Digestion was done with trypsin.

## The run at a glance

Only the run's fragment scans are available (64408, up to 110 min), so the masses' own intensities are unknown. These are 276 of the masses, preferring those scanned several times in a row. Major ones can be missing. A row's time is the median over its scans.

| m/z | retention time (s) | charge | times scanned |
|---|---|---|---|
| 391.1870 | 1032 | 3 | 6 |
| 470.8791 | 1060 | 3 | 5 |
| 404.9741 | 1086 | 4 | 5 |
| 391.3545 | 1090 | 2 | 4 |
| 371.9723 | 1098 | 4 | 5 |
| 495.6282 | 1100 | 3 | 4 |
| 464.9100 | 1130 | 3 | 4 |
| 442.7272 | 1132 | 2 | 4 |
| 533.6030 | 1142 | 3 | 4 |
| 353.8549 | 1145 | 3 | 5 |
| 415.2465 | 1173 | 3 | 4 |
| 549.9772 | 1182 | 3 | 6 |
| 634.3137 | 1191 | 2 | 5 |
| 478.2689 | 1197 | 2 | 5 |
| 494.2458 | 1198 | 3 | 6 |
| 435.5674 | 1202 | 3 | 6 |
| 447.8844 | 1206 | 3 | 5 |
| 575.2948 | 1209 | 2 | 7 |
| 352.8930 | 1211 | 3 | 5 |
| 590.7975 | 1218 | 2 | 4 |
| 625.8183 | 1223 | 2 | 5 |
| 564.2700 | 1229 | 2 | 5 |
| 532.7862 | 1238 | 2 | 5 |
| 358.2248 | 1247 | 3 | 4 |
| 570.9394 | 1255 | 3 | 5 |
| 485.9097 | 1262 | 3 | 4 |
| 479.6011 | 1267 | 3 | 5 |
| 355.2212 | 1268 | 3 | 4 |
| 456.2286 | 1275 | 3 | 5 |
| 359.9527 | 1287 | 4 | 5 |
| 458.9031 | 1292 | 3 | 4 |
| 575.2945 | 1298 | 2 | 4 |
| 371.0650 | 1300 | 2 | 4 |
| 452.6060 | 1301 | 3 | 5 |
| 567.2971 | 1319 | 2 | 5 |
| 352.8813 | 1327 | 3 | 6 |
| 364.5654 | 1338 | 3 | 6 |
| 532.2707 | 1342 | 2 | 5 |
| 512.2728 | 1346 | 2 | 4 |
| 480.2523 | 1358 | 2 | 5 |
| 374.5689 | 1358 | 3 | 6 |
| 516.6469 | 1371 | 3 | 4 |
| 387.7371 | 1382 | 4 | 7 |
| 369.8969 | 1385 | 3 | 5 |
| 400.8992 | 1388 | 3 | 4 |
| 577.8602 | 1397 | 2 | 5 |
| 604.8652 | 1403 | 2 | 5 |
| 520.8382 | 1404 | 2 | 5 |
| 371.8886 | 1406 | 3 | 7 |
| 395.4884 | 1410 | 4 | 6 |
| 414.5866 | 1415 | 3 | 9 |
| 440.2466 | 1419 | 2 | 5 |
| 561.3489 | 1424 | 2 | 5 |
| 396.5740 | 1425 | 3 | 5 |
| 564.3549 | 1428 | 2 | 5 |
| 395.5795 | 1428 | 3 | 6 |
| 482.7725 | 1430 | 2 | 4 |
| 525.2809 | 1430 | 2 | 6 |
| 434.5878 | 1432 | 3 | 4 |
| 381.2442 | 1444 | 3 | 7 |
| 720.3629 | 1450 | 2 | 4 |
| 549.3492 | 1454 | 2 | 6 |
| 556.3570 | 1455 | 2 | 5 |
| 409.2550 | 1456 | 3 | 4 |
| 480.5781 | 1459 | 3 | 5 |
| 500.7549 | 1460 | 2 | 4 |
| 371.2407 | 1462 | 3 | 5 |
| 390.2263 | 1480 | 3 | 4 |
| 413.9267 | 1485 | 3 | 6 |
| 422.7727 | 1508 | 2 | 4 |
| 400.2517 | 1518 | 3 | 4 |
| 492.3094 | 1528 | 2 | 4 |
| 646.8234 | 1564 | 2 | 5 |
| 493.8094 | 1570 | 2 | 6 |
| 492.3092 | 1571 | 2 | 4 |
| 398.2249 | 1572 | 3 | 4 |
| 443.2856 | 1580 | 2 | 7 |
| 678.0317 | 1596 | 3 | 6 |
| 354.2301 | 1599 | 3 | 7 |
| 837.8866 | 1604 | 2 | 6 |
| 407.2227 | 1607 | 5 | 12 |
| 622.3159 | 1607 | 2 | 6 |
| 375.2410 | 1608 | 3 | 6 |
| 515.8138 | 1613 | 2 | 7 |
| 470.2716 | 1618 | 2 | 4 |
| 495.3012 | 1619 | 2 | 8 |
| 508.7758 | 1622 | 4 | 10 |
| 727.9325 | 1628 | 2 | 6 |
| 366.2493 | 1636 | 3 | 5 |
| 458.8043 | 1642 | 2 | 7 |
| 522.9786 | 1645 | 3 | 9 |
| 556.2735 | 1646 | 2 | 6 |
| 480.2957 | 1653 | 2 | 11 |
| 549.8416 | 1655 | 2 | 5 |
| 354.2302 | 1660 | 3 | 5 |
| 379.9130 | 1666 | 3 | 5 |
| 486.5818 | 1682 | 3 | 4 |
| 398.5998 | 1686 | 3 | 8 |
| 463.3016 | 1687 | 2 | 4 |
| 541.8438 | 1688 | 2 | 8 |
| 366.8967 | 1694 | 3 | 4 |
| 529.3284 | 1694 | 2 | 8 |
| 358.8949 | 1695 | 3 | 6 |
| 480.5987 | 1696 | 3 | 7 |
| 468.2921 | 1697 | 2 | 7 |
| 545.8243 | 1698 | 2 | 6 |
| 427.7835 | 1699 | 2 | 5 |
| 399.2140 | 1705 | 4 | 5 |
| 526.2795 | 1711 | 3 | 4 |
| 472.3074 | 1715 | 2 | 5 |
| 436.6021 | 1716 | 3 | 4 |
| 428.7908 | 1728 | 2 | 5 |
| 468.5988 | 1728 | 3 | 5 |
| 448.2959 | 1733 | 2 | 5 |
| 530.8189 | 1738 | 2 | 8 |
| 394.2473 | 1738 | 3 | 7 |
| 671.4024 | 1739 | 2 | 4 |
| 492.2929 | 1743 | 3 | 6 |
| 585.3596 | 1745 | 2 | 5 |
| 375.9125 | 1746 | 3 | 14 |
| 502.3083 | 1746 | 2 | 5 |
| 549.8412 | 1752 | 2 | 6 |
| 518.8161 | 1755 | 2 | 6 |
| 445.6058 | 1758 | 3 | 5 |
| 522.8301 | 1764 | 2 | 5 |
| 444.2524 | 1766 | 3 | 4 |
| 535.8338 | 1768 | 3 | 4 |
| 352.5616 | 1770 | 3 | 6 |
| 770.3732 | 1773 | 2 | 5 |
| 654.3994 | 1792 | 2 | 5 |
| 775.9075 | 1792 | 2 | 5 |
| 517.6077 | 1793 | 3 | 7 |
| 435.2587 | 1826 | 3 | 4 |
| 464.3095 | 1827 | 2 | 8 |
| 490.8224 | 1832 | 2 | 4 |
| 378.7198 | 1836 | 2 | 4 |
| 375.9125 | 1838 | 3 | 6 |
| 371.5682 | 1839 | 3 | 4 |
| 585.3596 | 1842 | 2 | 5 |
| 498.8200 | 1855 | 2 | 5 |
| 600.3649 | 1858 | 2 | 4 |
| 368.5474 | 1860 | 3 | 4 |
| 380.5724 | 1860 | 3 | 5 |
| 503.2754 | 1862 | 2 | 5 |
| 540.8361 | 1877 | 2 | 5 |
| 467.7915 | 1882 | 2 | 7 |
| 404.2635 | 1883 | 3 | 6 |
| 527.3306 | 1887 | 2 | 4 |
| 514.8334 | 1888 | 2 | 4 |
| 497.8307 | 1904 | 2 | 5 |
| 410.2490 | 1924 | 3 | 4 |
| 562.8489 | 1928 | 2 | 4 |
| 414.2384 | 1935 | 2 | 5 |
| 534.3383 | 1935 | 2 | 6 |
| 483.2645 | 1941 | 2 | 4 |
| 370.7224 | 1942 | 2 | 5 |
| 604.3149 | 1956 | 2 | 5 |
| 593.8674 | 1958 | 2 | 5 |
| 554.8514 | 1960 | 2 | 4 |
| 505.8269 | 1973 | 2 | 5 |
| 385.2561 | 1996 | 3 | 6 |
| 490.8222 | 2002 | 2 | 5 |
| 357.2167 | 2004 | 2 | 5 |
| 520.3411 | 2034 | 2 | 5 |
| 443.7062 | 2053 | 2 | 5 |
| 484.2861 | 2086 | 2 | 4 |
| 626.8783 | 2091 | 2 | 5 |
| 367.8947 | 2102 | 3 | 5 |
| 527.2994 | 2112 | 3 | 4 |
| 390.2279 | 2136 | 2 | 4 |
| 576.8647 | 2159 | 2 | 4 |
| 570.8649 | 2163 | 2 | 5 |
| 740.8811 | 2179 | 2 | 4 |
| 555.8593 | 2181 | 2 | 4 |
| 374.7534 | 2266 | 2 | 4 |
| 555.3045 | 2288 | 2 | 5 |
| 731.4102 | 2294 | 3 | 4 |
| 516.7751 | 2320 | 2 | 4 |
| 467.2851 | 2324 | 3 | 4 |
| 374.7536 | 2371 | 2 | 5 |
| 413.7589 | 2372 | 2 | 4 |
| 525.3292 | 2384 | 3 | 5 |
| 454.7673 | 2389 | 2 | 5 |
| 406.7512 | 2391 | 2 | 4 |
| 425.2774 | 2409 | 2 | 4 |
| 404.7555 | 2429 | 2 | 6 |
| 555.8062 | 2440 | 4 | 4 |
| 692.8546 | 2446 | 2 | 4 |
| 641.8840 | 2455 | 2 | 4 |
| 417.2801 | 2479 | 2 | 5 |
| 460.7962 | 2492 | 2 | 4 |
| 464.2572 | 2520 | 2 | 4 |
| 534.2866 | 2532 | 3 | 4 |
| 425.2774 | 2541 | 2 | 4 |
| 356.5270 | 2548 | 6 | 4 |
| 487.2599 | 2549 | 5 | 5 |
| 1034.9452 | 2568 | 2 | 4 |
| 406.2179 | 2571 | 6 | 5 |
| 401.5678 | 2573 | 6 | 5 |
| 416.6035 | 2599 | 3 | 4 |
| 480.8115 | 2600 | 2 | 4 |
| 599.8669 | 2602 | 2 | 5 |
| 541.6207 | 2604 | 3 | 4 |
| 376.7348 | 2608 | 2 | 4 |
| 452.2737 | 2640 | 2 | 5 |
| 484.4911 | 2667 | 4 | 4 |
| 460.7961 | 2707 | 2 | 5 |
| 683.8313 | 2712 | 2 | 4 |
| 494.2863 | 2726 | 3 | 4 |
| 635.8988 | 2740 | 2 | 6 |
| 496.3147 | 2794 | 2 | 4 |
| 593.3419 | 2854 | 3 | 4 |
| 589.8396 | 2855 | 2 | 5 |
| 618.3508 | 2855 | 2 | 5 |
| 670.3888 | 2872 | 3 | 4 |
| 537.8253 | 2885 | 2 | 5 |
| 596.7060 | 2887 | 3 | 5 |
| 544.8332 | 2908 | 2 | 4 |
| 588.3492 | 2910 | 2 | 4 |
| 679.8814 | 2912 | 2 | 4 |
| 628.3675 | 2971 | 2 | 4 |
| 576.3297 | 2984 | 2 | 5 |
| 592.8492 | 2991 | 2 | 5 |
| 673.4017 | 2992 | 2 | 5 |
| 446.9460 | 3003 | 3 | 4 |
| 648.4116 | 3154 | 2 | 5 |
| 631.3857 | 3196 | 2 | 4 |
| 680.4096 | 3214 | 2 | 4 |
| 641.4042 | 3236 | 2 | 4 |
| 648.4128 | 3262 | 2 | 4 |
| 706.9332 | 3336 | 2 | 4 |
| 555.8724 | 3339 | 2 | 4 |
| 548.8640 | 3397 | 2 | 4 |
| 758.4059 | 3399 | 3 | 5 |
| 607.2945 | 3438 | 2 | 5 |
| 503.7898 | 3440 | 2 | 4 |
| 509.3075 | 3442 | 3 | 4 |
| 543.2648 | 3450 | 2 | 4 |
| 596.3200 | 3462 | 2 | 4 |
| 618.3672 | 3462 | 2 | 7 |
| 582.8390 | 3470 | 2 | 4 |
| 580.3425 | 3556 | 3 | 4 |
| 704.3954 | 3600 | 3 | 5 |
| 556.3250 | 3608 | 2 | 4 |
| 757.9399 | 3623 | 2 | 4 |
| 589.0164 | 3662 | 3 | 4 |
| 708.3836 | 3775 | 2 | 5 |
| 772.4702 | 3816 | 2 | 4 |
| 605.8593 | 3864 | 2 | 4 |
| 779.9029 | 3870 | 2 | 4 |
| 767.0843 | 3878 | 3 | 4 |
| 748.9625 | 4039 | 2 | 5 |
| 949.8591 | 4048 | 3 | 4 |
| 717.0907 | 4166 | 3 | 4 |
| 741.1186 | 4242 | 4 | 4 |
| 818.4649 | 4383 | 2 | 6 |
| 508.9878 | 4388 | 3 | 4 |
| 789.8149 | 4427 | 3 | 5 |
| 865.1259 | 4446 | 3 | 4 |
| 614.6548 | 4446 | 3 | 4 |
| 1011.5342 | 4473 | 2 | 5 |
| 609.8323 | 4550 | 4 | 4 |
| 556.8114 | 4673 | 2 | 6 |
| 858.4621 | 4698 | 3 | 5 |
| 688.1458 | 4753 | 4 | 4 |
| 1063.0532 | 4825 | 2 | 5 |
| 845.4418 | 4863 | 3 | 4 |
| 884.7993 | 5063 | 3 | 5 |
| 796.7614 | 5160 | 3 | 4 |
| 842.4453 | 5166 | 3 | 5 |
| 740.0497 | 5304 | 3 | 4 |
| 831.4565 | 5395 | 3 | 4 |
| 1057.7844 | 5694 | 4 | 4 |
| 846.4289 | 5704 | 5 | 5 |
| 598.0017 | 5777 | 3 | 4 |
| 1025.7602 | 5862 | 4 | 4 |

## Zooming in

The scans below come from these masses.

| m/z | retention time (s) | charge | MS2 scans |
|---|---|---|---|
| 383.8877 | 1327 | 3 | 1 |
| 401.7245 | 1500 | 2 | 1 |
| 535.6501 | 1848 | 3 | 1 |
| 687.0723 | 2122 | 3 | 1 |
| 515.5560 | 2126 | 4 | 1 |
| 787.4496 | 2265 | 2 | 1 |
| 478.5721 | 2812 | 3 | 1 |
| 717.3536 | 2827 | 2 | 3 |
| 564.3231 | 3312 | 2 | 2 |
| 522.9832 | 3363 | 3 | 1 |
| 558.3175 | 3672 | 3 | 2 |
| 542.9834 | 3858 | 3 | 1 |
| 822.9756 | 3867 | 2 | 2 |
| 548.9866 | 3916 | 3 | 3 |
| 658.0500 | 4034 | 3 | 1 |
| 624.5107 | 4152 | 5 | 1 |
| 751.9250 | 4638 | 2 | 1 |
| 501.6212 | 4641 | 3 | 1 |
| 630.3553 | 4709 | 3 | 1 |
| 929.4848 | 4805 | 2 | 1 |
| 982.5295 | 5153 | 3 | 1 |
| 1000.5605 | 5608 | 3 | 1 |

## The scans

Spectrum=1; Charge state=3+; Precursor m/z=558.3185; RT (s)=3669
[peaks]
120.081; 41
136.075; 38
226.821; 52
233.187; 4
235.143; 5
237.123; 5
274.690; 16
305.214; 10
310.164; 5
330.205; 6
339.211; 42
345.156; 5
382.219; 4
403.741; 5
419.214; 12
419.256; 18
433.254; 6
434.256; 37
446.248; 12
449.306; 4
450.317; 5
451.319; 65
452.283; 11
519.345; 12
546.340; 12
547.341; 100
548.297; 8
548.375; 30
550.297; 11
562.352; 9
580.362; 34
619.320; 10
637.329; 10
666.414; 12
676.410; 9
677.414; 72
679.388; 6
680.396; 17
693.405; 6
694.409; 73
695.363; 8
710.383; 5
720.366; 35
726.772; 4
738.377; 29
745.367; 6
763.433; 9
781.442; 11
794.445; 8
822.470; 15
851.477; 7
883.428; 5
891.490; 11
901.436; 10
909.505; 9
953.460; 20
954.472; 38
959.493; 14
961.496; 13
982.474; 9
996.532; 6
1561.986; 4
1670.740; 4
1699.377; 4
Ion assignments:
451.319,y1 +K(+304.21)
580.362,y2 +E
677.414,y3 +P
339.211,y3^2+
851.477,y5 +SS
434.256,b1 +(+304.21)-E
547.341,b2 +L
694.409,b3 +F
822.470,b4 +Q
909.505,b5 +S
996.532,b6 +S
562.352,y2-H2O
330.205,y3-H2O^2+
891.490,b5-H2O
519.345,a2
666.414,a3
120.081,immonium F
305.214,whole tag
Ranked matches: {"(+304.21)-ELFQSSPEK(+304.21)": "firm"}

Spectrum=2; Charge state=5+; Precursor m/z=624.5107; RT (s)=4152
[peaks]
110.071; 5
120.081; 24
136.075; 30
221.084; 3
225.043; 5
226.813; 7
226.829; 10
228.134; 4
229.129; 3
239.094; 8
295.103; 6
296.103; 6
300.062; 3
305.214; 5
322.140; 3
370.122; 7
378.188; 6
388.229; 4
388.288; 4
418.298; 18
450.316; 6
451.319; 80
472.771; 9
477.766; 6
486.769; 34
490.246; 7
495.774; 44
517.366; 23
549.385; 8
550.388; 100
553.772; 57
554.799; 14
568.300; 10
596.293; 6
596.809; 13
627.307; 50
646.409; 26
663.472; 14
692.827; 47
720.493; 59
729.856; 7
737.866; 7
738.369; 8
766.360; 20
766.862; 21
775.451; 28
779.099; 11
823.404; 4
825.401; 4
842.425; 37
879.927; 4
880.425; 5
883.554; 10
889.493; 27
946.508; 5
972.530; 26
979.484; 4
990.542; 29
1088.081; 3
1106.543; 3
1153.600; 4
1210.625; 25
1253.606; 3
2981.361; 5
Ion assignments:
842.425,y8
979.484,y9 +H
490.246,y9^2+
737.866,y14^2+
1106.543,b7
553.772,b7^2+
1253.606,b8 +F
627.307,b8^2+
692.827,b9^2+ +M
766.360,b10^2+ +F
879.927,b12^2+ +LN
825.401,y8-NH3
110.071,immonium H
120.081,immonium F
305.214,whole tag
738.369,y14^2+ isotope
766.862,b10^2+ isotope
880.425,b12^2+ isotope
Ranked matches: {"(+304.21)-RGTENEDFMFLNLGPNHPSAHGAFR": "good"}

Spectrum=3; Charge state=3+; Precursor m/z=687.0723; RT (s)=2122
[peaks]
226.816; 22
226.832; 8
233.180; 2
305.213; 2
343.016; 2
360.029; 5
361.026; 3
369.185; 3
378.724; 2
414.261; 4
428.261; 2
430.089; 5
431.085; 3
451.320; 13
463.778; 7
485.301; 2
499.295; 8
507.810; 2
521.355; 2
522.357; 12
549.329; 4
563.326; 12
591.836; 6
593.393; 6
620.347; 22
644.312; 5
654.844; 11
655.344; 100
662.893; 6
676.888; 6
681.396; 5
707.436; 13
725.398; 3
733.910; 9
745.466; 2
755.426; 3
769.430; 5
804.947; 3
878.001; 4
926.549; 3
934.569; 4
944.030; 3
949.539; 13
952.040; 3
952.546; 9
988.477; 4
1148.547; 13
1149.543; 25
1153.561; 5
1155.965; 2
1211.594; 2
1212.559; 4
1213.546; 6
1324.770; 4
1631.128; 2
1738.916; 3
Ion assignments:
451.320,y1 +K(+304.21)
522.357,y2 +A
593.393,y3 +A
707.436,y4 +N
934.569,y7 +GGI
378.724,b4^2+
428.261,b5^2+ +V
926.549,b6 +A
463.778,b6^2+
499.295,b7^2+ +A
563.326,b8^2+ +Q
591.836,b9^2+ +G
620.347,b10^2+ +G
676.888,b11^2+ +I
733.910,b12^2+ +N
769.430,b13^2+ +A
804.947,b14^2+ +A
755.426,y13-H2O^2+
725.398,b12-NH3^2+
681.396,precursor-NH3^3+
305.213,whole tag
Ranked matches: {"(+304.21)-RAHSVAAQGGINAAK(+304.21)": "firm"}

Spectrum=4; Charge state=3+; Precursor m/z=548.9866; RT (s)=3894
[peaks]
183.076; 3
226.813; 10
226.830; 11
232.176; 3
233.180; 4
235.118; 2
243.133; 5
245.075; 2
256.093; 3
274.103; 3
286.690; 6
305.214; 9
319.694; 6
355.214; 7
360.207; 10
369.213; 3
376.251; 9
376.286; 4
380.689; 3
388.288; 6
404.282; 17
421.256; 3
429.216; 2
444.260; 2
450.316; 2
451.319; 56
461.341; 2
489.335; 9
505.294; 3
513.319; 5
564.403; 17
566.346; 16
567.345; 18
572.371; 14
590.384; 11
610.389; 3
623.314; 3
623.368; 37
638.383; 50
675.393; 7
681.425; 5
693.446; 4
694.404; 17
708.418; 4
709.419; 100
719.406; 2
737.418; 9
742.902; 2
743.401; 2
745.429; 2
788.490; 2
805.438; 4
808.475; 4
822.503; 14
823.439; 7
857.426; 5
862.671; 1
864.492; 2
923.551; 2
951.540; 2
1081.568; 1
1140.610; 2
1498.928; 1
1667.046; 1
Ion assignments:
451.319,y1 +K(+304.21)
566.346,y2 +D
623.368,y3 +G
694.404,y4 +A
823.439,y5 +E
360.207,y8^3+ +AAI
404.282,b1 +(+304.21)-V
567.345,b2 +Y
638.383,b3 +A
709.419,b4 +A
822.503,b5 +I
951.540,b6 +E
805.438,y5-H2O
376.286,a1
610.389,a3
681.425,a4
923.551,a6
243.133,int IE
305.214,whole tag
Ranked matches: {"(+304.21)-VYAAIEAGDK(+304.21)": "firm"}
Probable co-eluting peptide: (+304.21)-EALGLPHSDVFR/3 at m/z 548.97, with y3 421.256, b2 505.294, y5 623.314, y7 857.426, y10 1140.610

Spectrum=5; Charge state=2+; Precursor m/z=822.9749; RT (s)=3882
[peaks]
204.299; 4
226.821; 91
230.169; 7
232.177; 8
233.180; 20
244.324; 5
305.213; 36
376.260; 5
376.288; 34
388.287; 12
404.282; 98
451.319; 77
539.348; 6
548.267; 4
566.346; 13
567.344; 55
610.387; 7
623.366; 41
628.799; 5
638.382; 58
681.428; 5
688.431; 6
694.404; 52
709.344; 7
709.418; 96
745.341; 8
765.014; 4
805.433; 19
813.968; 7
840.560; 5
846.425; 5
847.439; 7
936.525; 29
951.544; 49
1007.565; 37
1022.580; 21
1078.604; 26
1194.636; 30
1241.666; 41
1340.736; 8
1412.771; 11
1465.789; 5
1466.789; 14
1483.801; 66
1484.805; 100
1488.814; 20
Same neutral mass as scan 4, at another charge and at about the same time. The peaks in common include that scan's b2, b3, b4, b6, y1, y2, y3 and y4.
Ion assignments:
451.319,y1 +K(+304.21)
566.346,y2 +D
623.366,y3 +G
694.404,y4 +A
936.525,y6 +IE
1007.565,y7 +A
1078.604,y8 +A
1241.666,y9 +Y
404.282,b1 +(+304.21)-V
567.344,b2 +Y
638.382,b3 +A
709.418,b4 +A
951.544,b6 +IE
1022.580,b7 +A
1194.636,b9 +GD
805.433,y5-H2O
376.288,a1
539.348,a2
610.387,a3
681.428,a4
813.968,precursor-H2O^2+
305.213,whole tag
Ranked matches: {"(+304.21)-VYAAIEAGDK(+304.21)": "firm"}

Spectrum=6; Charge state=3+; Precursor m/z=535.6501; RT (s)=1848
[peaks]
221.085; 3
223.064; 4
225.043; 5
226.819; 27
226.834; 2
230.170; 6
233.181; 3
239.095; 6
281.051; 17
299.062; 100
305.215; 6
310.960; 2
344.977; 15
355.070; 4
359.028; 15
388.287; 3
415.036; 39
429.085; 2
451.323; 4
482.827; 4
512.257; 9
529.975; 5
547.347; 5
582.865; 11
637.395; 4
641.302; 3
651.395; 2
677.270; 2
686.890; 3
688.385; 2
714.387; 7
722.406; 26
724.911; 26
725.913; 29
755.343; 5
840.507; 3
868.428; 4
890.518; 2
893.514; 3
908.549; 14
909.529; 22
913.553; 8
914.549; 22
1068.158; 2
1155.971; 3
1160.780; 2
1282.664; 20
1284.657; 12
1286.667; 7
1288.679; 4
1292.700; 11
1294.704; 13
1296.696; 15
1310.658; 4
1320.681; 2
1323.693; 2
Ion assignments:
512.257,y4
641.302,y5 +E
755.343,y6 +N
868.428,y7 +L
482.827,b3^2+ +(+304.21)-K(+304.21)LN
547.347,b4^2+ +E
582.865,b5^2+ +A
651.395,b6^2+ +H
529.975,precursor-NH3^3+
305.215,whole tag
Ranked matches: {"(+304.21)-K(+304.21)LNEAHER": "good"}

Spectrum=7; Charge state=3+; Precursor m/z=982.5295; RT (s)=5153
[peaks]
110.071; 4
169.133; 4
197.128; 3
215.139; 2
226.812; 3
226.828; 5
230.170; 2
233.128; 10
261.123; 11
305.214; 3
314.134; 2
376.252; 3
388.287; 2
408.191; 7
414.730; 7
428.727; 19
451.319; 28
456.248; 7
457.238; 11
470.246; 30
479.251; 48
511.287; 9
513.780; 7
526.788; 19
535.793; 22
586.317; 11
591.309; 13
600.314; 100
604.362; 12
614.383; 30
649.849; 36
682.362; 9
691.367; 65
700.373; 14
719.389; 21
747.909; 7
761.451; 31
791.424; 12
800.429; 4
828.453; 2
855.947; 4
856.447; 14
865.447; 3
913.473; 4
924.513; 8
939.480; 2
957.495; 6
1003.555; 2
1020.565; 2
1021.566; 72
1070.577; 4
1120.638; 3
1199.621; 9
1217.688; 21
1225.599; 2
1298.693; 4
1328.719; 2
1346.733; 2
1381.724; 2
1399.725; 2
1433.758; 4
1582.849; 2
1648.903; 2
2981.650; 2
Ion assignments:
451.319,y1 +K(+304.21)
614.383,y2 +Y
761.451,y3 +F
924.513,y4 +Y
1021.566,y5 +P
511.287,y5^2+
1120.638,y6 +V
1217.688,y7 +P
1346.733,y8 +E
1433.758,y9 +S
376.252,b1 +(+304.21)-A
604.362,b3 +ID
719.389,b4 +D
856.447,b5 +H
428.727,b5^2+
957.495,b6 +T
479.251,b6^2+
1070.577,b7 +L
535.793,b7^2+
1199.621,b8 +E
600.314,b8^2+
1298.693,b9 +V
649.849,b9^2+
1399.725,b10 +T
700.373,b10^2+
800.429,b12^2+ +LS
913.473,b14^2+ +EP
1328.719,y8-H2O
939.480,b6-H2O
470.246,b6-H2O^2+
526.788,b7-H2O^2+
591.309,b8-H2O^2+
1381.724,b10-H2O
691.367,b10-H2O^2+
747.909,b11-H2O^2+
791.424,b12-H2O^2+
855.947,b13-H2O^2+
828.453,a5
169.133,int PV-CO
197.128,int PV
215.139,int TL
233.128,int PY-CO
261.123,int PY
314.134,int SEP
408.191,int PYF
110.071,immonium H
305.214,whole tag
Ranked matches: {"(+304.21)-AIDDHTLEVTLSEPVPYFYK(+304.21)": "firm"}

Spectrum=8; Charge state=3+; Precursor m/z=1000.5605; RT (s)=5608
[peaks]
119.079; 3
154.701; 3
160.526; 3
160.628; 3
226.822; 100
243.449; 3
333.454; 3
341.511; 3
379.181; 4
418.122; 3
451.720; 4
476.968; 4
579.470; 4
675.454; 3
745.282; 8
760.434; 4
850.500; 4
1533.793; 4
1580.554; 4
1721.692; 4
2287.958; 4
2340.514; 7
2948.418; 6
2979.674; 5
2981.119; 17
Ion assignments: -
Ranked matches: unidentified

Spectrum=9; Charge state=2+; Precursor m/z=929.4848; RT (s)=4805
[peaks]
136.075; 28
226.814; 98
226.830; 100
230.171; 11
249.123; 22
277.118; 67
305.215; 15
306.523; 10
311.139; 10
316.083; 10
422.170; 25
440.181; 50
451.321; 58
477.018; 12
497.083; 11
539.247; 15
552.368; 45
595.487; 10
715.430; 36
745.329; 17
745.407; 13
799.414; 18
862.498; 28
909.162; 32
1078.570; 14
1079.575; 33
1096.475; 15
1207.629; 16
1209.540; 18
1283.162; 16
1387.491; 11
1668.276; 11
Ion assignments:
451.321,y1 +K(+304.21)
552.368,y2 +T
715.430,y3 +Y
862.498,y4 +F
1078.570,y6 +SE
277.118,b2 +EF
440.181,b3 +Y
539.247,b4 +V
422.170,b3-H2O
249.123,a2
311.139,int FY
136.075,immonium Y
305.215,whole tag
Ranked matches: {"EFYVLQSEFYTK(+304.21)": "firm"}

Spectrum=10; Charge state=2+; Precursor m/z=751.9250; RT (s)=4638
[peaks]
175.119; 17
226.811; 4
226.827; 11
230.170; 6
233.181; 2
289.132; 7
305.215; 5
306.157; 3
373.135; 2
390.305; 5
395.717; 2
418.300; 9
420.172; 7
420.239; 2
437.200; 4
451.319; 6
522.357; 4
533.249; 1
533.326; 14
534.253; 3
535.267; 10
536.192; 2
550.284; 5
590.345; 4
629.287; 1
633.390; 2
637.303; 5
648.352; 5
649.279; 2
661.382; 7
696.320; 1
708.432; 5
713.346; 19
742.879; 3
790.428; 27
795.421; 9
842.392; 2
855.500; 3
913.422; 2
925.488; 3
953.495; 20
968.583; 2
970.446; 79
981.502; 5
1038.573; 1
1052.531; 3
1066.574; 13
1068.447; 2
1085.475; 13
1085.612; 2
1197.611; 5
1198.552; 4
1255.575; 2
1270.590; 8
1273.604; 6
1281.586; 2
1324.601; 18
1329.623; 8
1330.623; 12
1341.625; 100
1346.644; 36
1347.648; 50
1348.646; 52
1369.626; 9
Ion assignments:
451.319,y1 +K(+304.21)
522.357,y2 +A
708.432,y3 +W
855.500,y4 +F
968.583,y5 +I
420.239,b1 +(+304.21)-D
535.267,b2 +D
648.352,b3 +I
795.421,b4 +F
981.502,b5 +W
1052.531,b6 +A
1066.574,y6-NH3
305.215,whole tag
Ranked matches: {"(+304.21)-DDIFWAK(+304.21)": "good"}
Probable co-eluting peptide: (+304.21)-LDGAEYLMMR/2 at m/z 751.89, with y1 175.119, y2 306.157, y3 437.200, b2 533.326, y4 550.284, b3 590.345, b4 661.382, y5 713.346, b5 790.428, y6 842.392, y7 913.422, b6 953.495, y8 970.446, y9 1085.475, b8 1197.611

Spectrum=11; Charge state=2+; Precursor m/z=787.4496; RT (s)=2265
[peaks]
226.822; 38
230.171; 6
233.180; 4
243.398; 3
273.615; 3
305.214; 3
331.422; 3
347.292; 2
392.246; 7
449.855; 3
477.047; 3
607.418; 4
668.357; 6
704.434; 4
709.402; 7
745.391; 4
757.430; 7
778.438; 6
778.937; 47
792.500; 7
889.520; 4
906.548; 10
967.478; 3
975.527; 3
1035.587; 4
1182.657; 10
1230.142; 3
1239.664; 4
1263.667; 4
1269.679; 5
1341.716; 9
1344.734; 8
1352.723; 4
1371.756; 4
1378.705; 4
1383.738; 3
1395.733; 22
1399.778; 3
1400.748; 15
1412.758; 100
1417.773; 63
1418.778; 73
Ion assignments:
607.418,y2 +K(+304.21)R
792.500,y4 +AN
906.548,y5 +N
1035.587,y6 +E
1182.657,y7 +F
392.246,b1 +(+304.21)-S
668.357,b3 +FE
967.478,b6 +NAN
1399.778,b7 +K(+304.21)
704.434,y3-NH3
889.520,y5-NH3
778.438,precursor-H2O^2+
778.937,precursor-NH3^2+
305.214,whole tag
Ranked matches: {"(+304.21)-SFENANK(+304.21)R": "firm"}

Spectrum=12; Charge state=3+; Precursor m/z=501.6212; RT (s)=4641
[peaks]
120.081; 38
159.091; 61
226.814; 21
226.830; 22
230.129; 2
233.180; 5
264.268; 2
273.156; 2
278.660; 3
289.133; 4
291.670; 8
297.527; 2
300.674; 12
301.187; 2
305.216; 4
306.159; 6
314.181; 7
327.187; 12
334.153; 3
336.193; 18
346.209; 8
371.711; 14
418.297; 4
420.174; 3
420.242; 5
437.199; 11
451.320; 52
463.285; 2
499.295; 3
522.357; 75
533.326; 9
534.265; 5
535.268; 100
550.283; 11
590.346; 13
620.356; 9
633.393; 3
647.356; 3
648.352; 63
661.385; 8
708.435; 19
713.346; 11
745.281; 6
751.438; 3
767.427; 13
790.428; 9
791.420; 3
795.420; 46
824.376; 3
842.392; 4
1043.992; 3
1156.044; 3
The same neutral mass as scan 10, at another charge and at about the same time. Shared peaks include scan 10's b1, b2, b3, b4, y1, y2 and y3.
Ion assignments:
451.320,y1 +K(+304.21)
522.357,y2 +A
708.435,y3 +W
420.242,b1 +(+304.21)-D
535.268,b2 +D
648.352,b3 +I
795.420,b4 +F
346.209,y3-NH3^2+
620.356,a3
767.427,a4
306.159,int FW-CO
334.153,int FW
120.081,immonium F
159.091,immonium W
305.216,whole tag
Ranked matches: {"(+304.21)-DDIFWAK(+304.21)": "firm"}

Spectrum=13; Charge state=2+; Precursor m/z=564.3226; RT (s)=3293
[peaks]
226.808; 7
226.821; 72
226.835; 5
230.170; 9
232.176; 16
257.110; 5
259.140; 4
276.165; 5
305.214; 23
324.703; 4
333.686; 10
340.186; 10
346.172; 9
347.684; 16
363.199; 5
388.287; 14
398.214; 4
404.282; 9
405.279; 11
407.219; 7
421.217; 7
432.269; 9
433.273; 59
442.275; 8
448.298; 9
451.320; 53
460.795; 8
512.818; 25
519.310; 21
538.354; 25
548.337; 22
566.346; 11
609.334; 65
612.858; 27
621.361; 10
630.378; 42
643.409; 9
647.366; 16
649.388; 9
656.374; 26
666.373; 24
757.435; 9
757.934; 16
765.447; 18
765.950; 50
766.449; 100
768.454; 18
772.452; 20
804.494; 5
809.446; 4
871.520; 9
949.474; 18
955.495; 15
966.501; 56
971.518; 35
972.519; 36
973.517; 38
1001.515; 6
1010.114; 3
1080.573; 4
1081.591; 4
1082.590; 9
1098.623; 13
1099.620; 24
Ion assignments:
276.165,y2 +TR
363.199,y3 +S
609.334,y5 +FV
404.282,b1 +(+304.21)-V
519.310,b2 +D
666.373,b3 +F
765.447,b4 +V
259.140,y2-NH3
346.172,y3-NH3
305.214,whole tag
Ranked matches: {"(+304.21)-VDFVSTR": "good"}

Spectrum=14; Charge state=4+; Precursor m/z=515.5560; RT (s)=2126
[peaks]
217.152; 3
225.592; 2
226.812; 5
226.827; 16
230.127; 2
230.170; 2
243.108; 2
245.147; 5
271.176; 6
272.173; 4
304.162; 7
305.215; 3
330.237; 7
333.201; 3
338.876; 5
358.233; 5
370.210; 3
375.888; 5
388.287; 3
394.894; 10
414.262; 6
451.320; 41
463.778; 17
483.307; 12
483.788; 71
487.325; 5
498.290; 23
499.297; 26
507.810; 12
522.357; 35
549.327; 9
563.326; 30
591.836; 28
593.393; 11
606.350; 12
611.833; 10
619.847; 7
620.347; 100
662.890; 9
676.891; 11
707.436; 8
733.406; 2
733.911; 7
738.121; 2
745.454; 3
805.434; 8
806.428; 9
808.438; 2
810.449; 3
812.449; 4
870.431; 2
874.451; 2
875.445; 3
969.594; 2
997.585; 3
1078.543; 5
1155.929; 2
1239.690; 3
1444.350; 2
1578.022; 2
The same neutral mass as scan 3, at another charge and at about the same time. Shared peaks include scan 3's b9^2+, b10^2+, b11^2+, b12^2+, y1, y2, y3 and y4.
Ion assignments:
451.320,y1 +K(+304.21)
522.357,y2 +A
593.393,y3 +A
707.436,y4 +N
463.778,b6^2+
997.585,b7 +A
499.297,b7^2+
333.201,b7^3+
563.326,b8^2+ +Q
375.888,b8^3+
591.836,b9^2+ +G
394.894,b9^3+
1239.690,b10 +G
620.347,b10^2+
676.891,b11^2+ +I
733.911,b12^2+ +N
370.210,b4-NH3^2+
611.833,b10-NH3^2+
969.594,a7
243.108,int QGG
305.215,whole tag
Ranked matches: {"(+304.21)-RAHSVAAQGGINAAK(+304.21)": "firm"}

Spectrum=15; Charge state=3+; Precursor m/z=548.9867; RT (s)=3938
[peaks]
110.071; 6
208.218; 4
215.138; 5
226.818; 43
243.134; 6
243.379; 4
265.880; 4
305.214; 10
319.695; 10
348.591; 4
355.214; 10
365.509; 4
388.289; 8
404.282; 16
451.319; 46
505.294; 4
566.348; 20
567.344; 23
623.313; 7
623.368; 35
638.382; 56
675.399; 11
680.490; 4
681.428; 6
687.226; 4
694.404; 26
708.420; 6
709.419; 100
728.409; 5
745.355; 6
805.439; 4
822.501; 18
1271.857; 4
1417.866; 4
The same precursor as scan 4. The peaks in common include that scan's b2, b3, b4, b5, y1, y2, y3 and y4.
Ion assignments:
451.319,y1 +K(+304.21)
566.348,y2 +D
623.368,y3 +G
694.404,y4 +A
404.282,b1 +(+304.21)-V
567.344,b2 +Y
638.382,b3 +A
709.419,b4 +A
822.501,b5 +I
805.439,y5-H2O
681.428,a4
215.138,int IE-CO
243.134,int IE
305.214,whole tag
Ranked matches: {"(+304.21)-VYAAIEAGDK(+304.21)": "firm"}

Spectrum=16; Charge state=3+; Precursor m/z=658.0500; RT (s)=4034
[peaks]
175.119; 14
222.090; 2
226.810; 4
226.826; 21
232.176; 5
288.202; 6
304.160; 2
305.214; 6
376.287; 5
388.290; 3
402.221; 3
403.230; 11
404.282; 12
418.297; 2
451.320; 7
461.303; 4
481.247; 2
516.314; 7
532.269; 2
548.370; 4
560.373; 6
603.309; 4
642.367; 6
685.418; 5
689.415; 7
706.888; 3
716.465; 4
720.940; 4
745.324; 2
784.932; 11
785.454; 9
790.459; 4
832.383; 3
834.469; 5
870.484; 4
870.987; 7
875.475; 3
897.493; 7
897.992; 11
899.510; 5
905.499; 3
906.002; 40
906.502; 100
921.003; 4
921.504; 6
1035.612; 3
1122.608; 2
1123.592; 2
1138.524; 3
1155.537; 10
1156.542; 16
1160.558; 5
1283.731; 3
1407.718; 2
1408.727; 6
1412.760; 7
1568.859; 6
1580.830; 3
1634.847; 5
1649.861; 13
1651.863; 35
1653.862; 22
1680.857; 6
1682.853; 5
Ion assignments:
175.119,y1 +R
304.160,y2 +E
403.230,y3 +V
532.269,y4 +E
603.309,y5 +A
1035.612,y6 +K(+304.21)
1283.731,y8 +TF
642.367,y8^2+
1412.760,y9 +E
706.888,y9^2+
1568.859,y11 +GV
784.932,y11^2+
404.282,b1 +(+304.21)-V
461.303,b2 +G
560.373,b3 +V
689.415,b4 +E
790.459,b5 +T
685.418,b7^2+ +FK(+304.21)
720.940,b8^2+ +A
785.454,b9^2+ +E
899.510,b11^2+ +VE
376.287,a1
305.214,whole tag
Ranked matches: {"(+304.21)-VGVETFK(+304.21)AEVER": "firm"}

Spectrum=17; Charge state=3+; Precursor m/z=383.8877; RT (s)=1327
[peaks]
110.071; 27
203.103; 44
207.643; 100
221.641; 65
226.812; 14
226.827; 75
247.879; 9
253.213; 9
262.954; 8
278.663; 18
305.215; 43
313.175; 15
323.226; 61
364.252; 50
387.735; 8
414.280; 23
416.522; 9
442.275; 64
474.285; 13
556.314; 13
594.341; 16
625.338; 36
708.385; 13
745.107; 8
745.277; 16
Ion assignments: -
Ranked matches: unidentified

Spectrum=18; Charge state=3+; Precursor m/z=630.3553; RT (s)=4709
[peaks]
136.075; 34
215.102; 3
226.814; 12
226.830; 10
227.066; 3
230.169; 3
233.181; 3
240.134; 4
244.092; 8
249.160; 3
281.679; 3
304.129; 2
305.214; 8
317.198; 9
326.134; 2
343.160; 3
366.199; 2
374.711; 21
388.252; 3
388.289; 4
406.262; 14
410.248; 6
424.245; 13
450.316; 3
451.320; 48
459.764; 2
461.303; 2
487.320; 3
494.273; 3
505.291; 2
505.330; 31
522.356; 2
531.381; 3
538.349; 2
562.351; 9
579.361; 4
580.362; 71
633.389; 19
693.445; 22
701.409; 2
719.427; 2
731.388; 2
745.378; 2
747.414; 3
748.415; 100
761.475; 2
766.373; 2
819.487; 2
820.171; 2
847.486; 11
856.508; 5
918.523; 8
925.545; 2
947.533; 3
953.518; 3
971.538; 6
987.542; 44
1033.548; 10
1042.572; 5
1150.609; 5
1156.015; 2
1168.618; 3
Ion assignments:
451.320,y1 +K(+304.21)
580.362,y2 +E
693.445,y3 +L
856.508,y4 +Y
971.538,y5 +S(+27.99)
1042.572,y6 +A
406.262,b1 +(+304.21)-T
505.330,b2 +V
633.389,b3 +Q
748.415,b4 +D
847.486,b5 +V
918.523,b6 +A
1033.548,b7 +S(+27.99)
562.351,y2-H2O
281.679,y2-H2O^2+
953.518,y5-H2O
487.320,b2-H2O
731.388,b4-NH3
819.487,a5
215.102,int DV
244.092,int QD
343.160,int VQD
136.075,immonium Y
305.214,whole tag
Ranked matches: {"(+304.21)-TVQDVAS(+27.99)YLEK(+304.21)": "good"}

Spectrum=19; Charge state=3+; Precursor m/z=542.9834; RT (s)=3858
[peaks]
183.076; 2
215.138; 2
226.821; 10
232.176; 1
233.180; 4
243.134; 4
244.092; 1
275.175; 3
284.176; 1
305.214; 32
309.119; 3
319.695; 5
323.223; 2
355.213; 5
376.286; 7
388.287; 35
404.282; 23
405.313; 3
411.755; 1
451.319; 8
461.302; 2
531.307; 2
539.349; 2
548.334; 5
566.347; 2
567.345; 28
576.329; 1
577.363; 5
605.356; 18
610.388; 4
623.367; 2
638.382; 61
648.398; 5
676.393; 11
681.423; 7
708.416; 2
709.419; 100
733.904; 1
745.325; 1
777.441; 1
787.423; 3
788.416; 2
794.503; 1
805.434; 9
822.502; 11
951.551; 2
Ion assignments: -
Ranked matches: no peptide assigned

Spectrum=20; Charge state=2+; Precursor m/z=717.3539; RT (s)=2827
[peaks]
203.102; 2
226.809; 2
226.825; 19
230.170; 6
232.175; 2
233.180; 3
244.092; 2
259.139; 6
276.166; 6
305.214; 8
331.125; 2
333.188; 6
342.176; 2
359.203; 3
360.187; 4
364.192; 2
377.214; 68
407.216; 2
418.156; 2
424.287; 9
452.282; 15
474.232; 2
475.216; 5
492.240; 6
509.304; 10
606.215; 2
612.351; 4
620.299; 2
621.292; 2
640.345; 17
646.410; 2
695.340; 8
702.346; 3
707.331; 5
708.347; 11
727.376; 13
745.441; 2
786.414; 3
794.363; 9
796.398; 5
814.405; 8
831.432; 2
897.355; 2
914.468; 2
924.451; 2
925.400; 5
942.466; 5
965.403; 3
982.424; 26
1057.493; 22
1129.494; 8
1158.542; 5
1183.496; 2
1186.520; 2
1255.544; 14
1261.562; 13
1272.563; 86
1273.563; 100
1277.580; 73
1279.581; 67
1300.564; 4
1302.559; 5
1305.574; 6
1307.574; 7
Ion assignments:
276.166,y2 +TR
377.214,y3 +T
492.240,y4 +D
620.299,y5 +Q
707.331,y6 +S
794.363,y7 +S
925.400,y8 +M
982.424,y9 +G
452.282,b1 +(+304.21)-F
509.304,b2 +G
640.345,b3 +M
727.376,b4 +S
814.405,b5 +S
942.466,b6 +Q
1057.493,b7 +D
1158.542,b8 +T
259.139,y2-NH3
359.203,y3-H2O
360.187,y3-NH3
474.232,y4-H2O
475.216,y4-NH3
965.403,y9-NH3
796.398,b5-H2O
924.451,b6-H2O
424.287,a1
612.351,a3
786.414,a5
914.468,a6
708.347,precursor-H2O^2+
331.125,int SQD
418.156,int SSQD
305.214,whole tag
Ranked matches: {"(+304.21)-FGMSSQDTTR": "firm"}

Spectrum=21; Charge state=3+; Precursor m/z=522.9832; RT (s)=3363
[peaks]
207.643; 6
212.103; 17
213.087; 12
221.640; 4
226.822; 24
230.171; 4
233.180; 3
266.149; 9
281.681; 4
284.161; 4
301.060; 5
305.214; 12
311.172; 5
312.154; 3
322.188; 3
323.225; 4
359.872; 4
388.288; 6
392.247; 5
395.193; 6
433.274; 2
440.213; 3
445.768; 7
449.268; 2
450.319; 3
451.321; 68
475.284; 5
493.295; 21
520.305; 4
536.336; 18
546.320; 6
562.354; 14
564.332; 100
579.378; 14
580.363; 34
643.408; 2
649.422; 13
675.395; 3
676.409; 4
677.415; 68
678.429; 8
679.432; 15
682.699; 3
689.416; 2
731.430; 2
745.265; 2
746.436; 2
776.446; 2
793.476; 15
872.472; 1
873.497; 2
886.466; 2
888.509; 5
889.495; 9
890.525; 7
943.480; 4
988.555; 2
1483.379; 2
Ion assignments:
451.321,y1 +K(+304.21)
580.363,y2 +Q(+0.98)
679.432,y3 +V
793.476,y4 +N
890.525,y5 +P
445.768,y5^2+
392.247,b1 +(+304.21)-S
493.295,b2 +T
564.332,b3 +A
677.415,b4 +L
888.509,b6 +PN
562.354,y2-H2O
776.446,y4-NH3
873.497,y5-NH3
475.284,b2-H2O
546.320,b3-H2O
536.336,a3
649.422,a4
212.103,int PN
311.172,int PNV
440.213,int PNVQ(+0.98)
305.214,whole tag
Ranked matches: {"(+304.21)-STALPNVQ(+0.98)K(+304.21)": "good", "(+304.21)-STALPN(+0.98)VQK(+304.21)": "speculative"}
Localization is not certain.

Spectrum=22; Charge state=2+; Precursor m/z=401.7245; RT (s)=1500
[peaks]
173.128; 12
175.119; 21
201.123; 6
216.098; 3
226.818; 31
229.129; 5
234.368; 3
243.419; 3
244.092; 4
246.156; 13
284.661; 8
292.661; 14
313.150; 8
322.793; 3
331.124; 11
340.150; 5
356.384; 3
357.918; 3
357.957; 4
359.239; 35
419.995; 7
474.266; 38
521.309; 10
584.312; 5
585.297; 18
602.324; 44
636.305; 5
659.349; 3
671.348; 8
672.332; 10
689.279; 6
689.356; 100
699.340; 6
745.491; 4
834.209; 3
Ion assignments: -
Ranked matches: unidentified

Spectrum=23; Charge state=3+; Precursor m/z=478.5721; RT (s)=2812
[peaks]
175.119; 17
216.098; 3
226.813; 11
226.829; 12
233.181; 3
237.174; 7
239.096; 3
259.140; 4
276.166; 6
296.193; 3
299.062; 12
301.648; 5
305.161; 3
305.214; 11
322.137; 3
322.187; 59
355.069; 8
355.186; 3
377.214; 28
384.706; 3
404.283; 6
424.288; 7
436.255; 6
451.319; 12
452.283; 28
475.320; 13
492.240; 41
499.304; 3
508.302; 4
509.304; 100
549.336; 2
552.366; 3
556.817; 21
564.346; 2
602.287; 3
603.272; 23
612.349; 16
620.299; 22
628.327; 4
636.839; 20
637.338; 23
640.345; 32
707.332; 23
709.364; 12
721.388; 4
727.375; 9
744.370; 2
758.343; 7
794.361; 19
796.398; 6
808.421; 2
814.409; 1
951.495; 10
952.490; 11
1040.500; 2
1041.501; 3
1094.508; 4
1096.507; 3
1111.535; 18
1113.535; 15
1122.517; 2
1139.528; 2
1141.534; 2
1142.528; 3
Same neutral mass as scan 20, at another charge and at about the same time. Recurring here: that scan's b4, b5, y2, y3, y4, y5, y6 and y7.
Ion assignments:
175.119,y1 +R
276.166,y2 +T
377.214,y3 +T
492.240,y4 +D
620.299,y5 +Q
707.332,y6 +S
794.361,y7 +S
452.283,b1 +(+304.21)-F
509.304,b2 +G
640.345,b3 +M
727.375,b4 +S
814.409,b5 +S
259.140,y2-NH3
602.287,y5-H2O
603.272,y5-NH3
301.648,y5-H2O^2+
709.364,b4-H2O
796.398,b5-H2O
424.288,a1
612.349,a3
216.098,int SQ
305.214,whole tag
Ranked matches: {"(+304.21)-FGMSSQDTTR": "firm"}

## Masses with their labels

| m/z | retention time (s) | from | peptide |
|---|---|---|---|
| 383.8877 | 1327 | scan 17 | not assigned |
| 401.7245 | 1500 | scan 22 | not assigned |
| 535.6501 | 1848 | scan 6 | (+304.21)-K(+304.21)LNEAHER |
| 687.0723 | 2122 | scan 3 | (+304.21)-RAHSVAAQGGINAAK(+304.21) |
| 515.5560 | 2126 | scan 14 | (+304.21)-RAHSVAAQGGINAAK(+304.21) |
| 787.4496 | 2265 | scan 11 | (+304.21)-SFENANK(+304.21)R |
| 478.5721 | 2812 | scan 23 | (+304.21)-FGMSSQDTTR |
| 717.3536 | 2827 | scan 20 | (+304.21)-FGMSSQDTTR |
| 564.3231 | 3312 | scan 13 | (+304.21)-VDFVSTR |
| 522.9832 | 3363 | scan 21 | (+304.21)-STALPNVQ(+0.98)K(+304.21) (site uncertain) |
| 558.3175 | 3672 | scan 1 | (+304.21)-ELFQSSPEK(+304.21) |
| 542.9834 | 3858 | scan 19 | not assigned |
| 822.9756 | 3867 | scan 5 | (+304.21)-VYAAIEAGDK(+304.21) |
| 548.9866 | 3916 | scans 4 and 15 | (+304.21)-VYAAIEAGDK(+304.21) |
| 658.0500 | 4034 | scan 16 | (+304.21)-VGVETFK(+304.21)AEVER |
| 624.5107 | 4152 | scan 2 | (+304.21)-RGTENEDFMFLNLGPNHPSAHGAFR |
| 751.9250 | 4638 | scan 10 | (+304.21)-DDIFWAK(+304.21) |
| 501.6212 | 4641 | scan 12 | (+304.21)-DDIFWAK(+304.21) |
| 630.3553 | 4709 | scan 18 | (+304.21)-TVQDVAS(+27.99)YLEK(+304.21) |
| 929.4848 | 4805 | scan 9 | EFYVLQSEFYTK(+304.21) |
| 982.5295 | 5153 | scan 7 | (+304.21)-AIDDHTLEVTLSEPVPYFYK(+304.21) |
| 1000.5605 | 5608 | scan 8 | not assigned |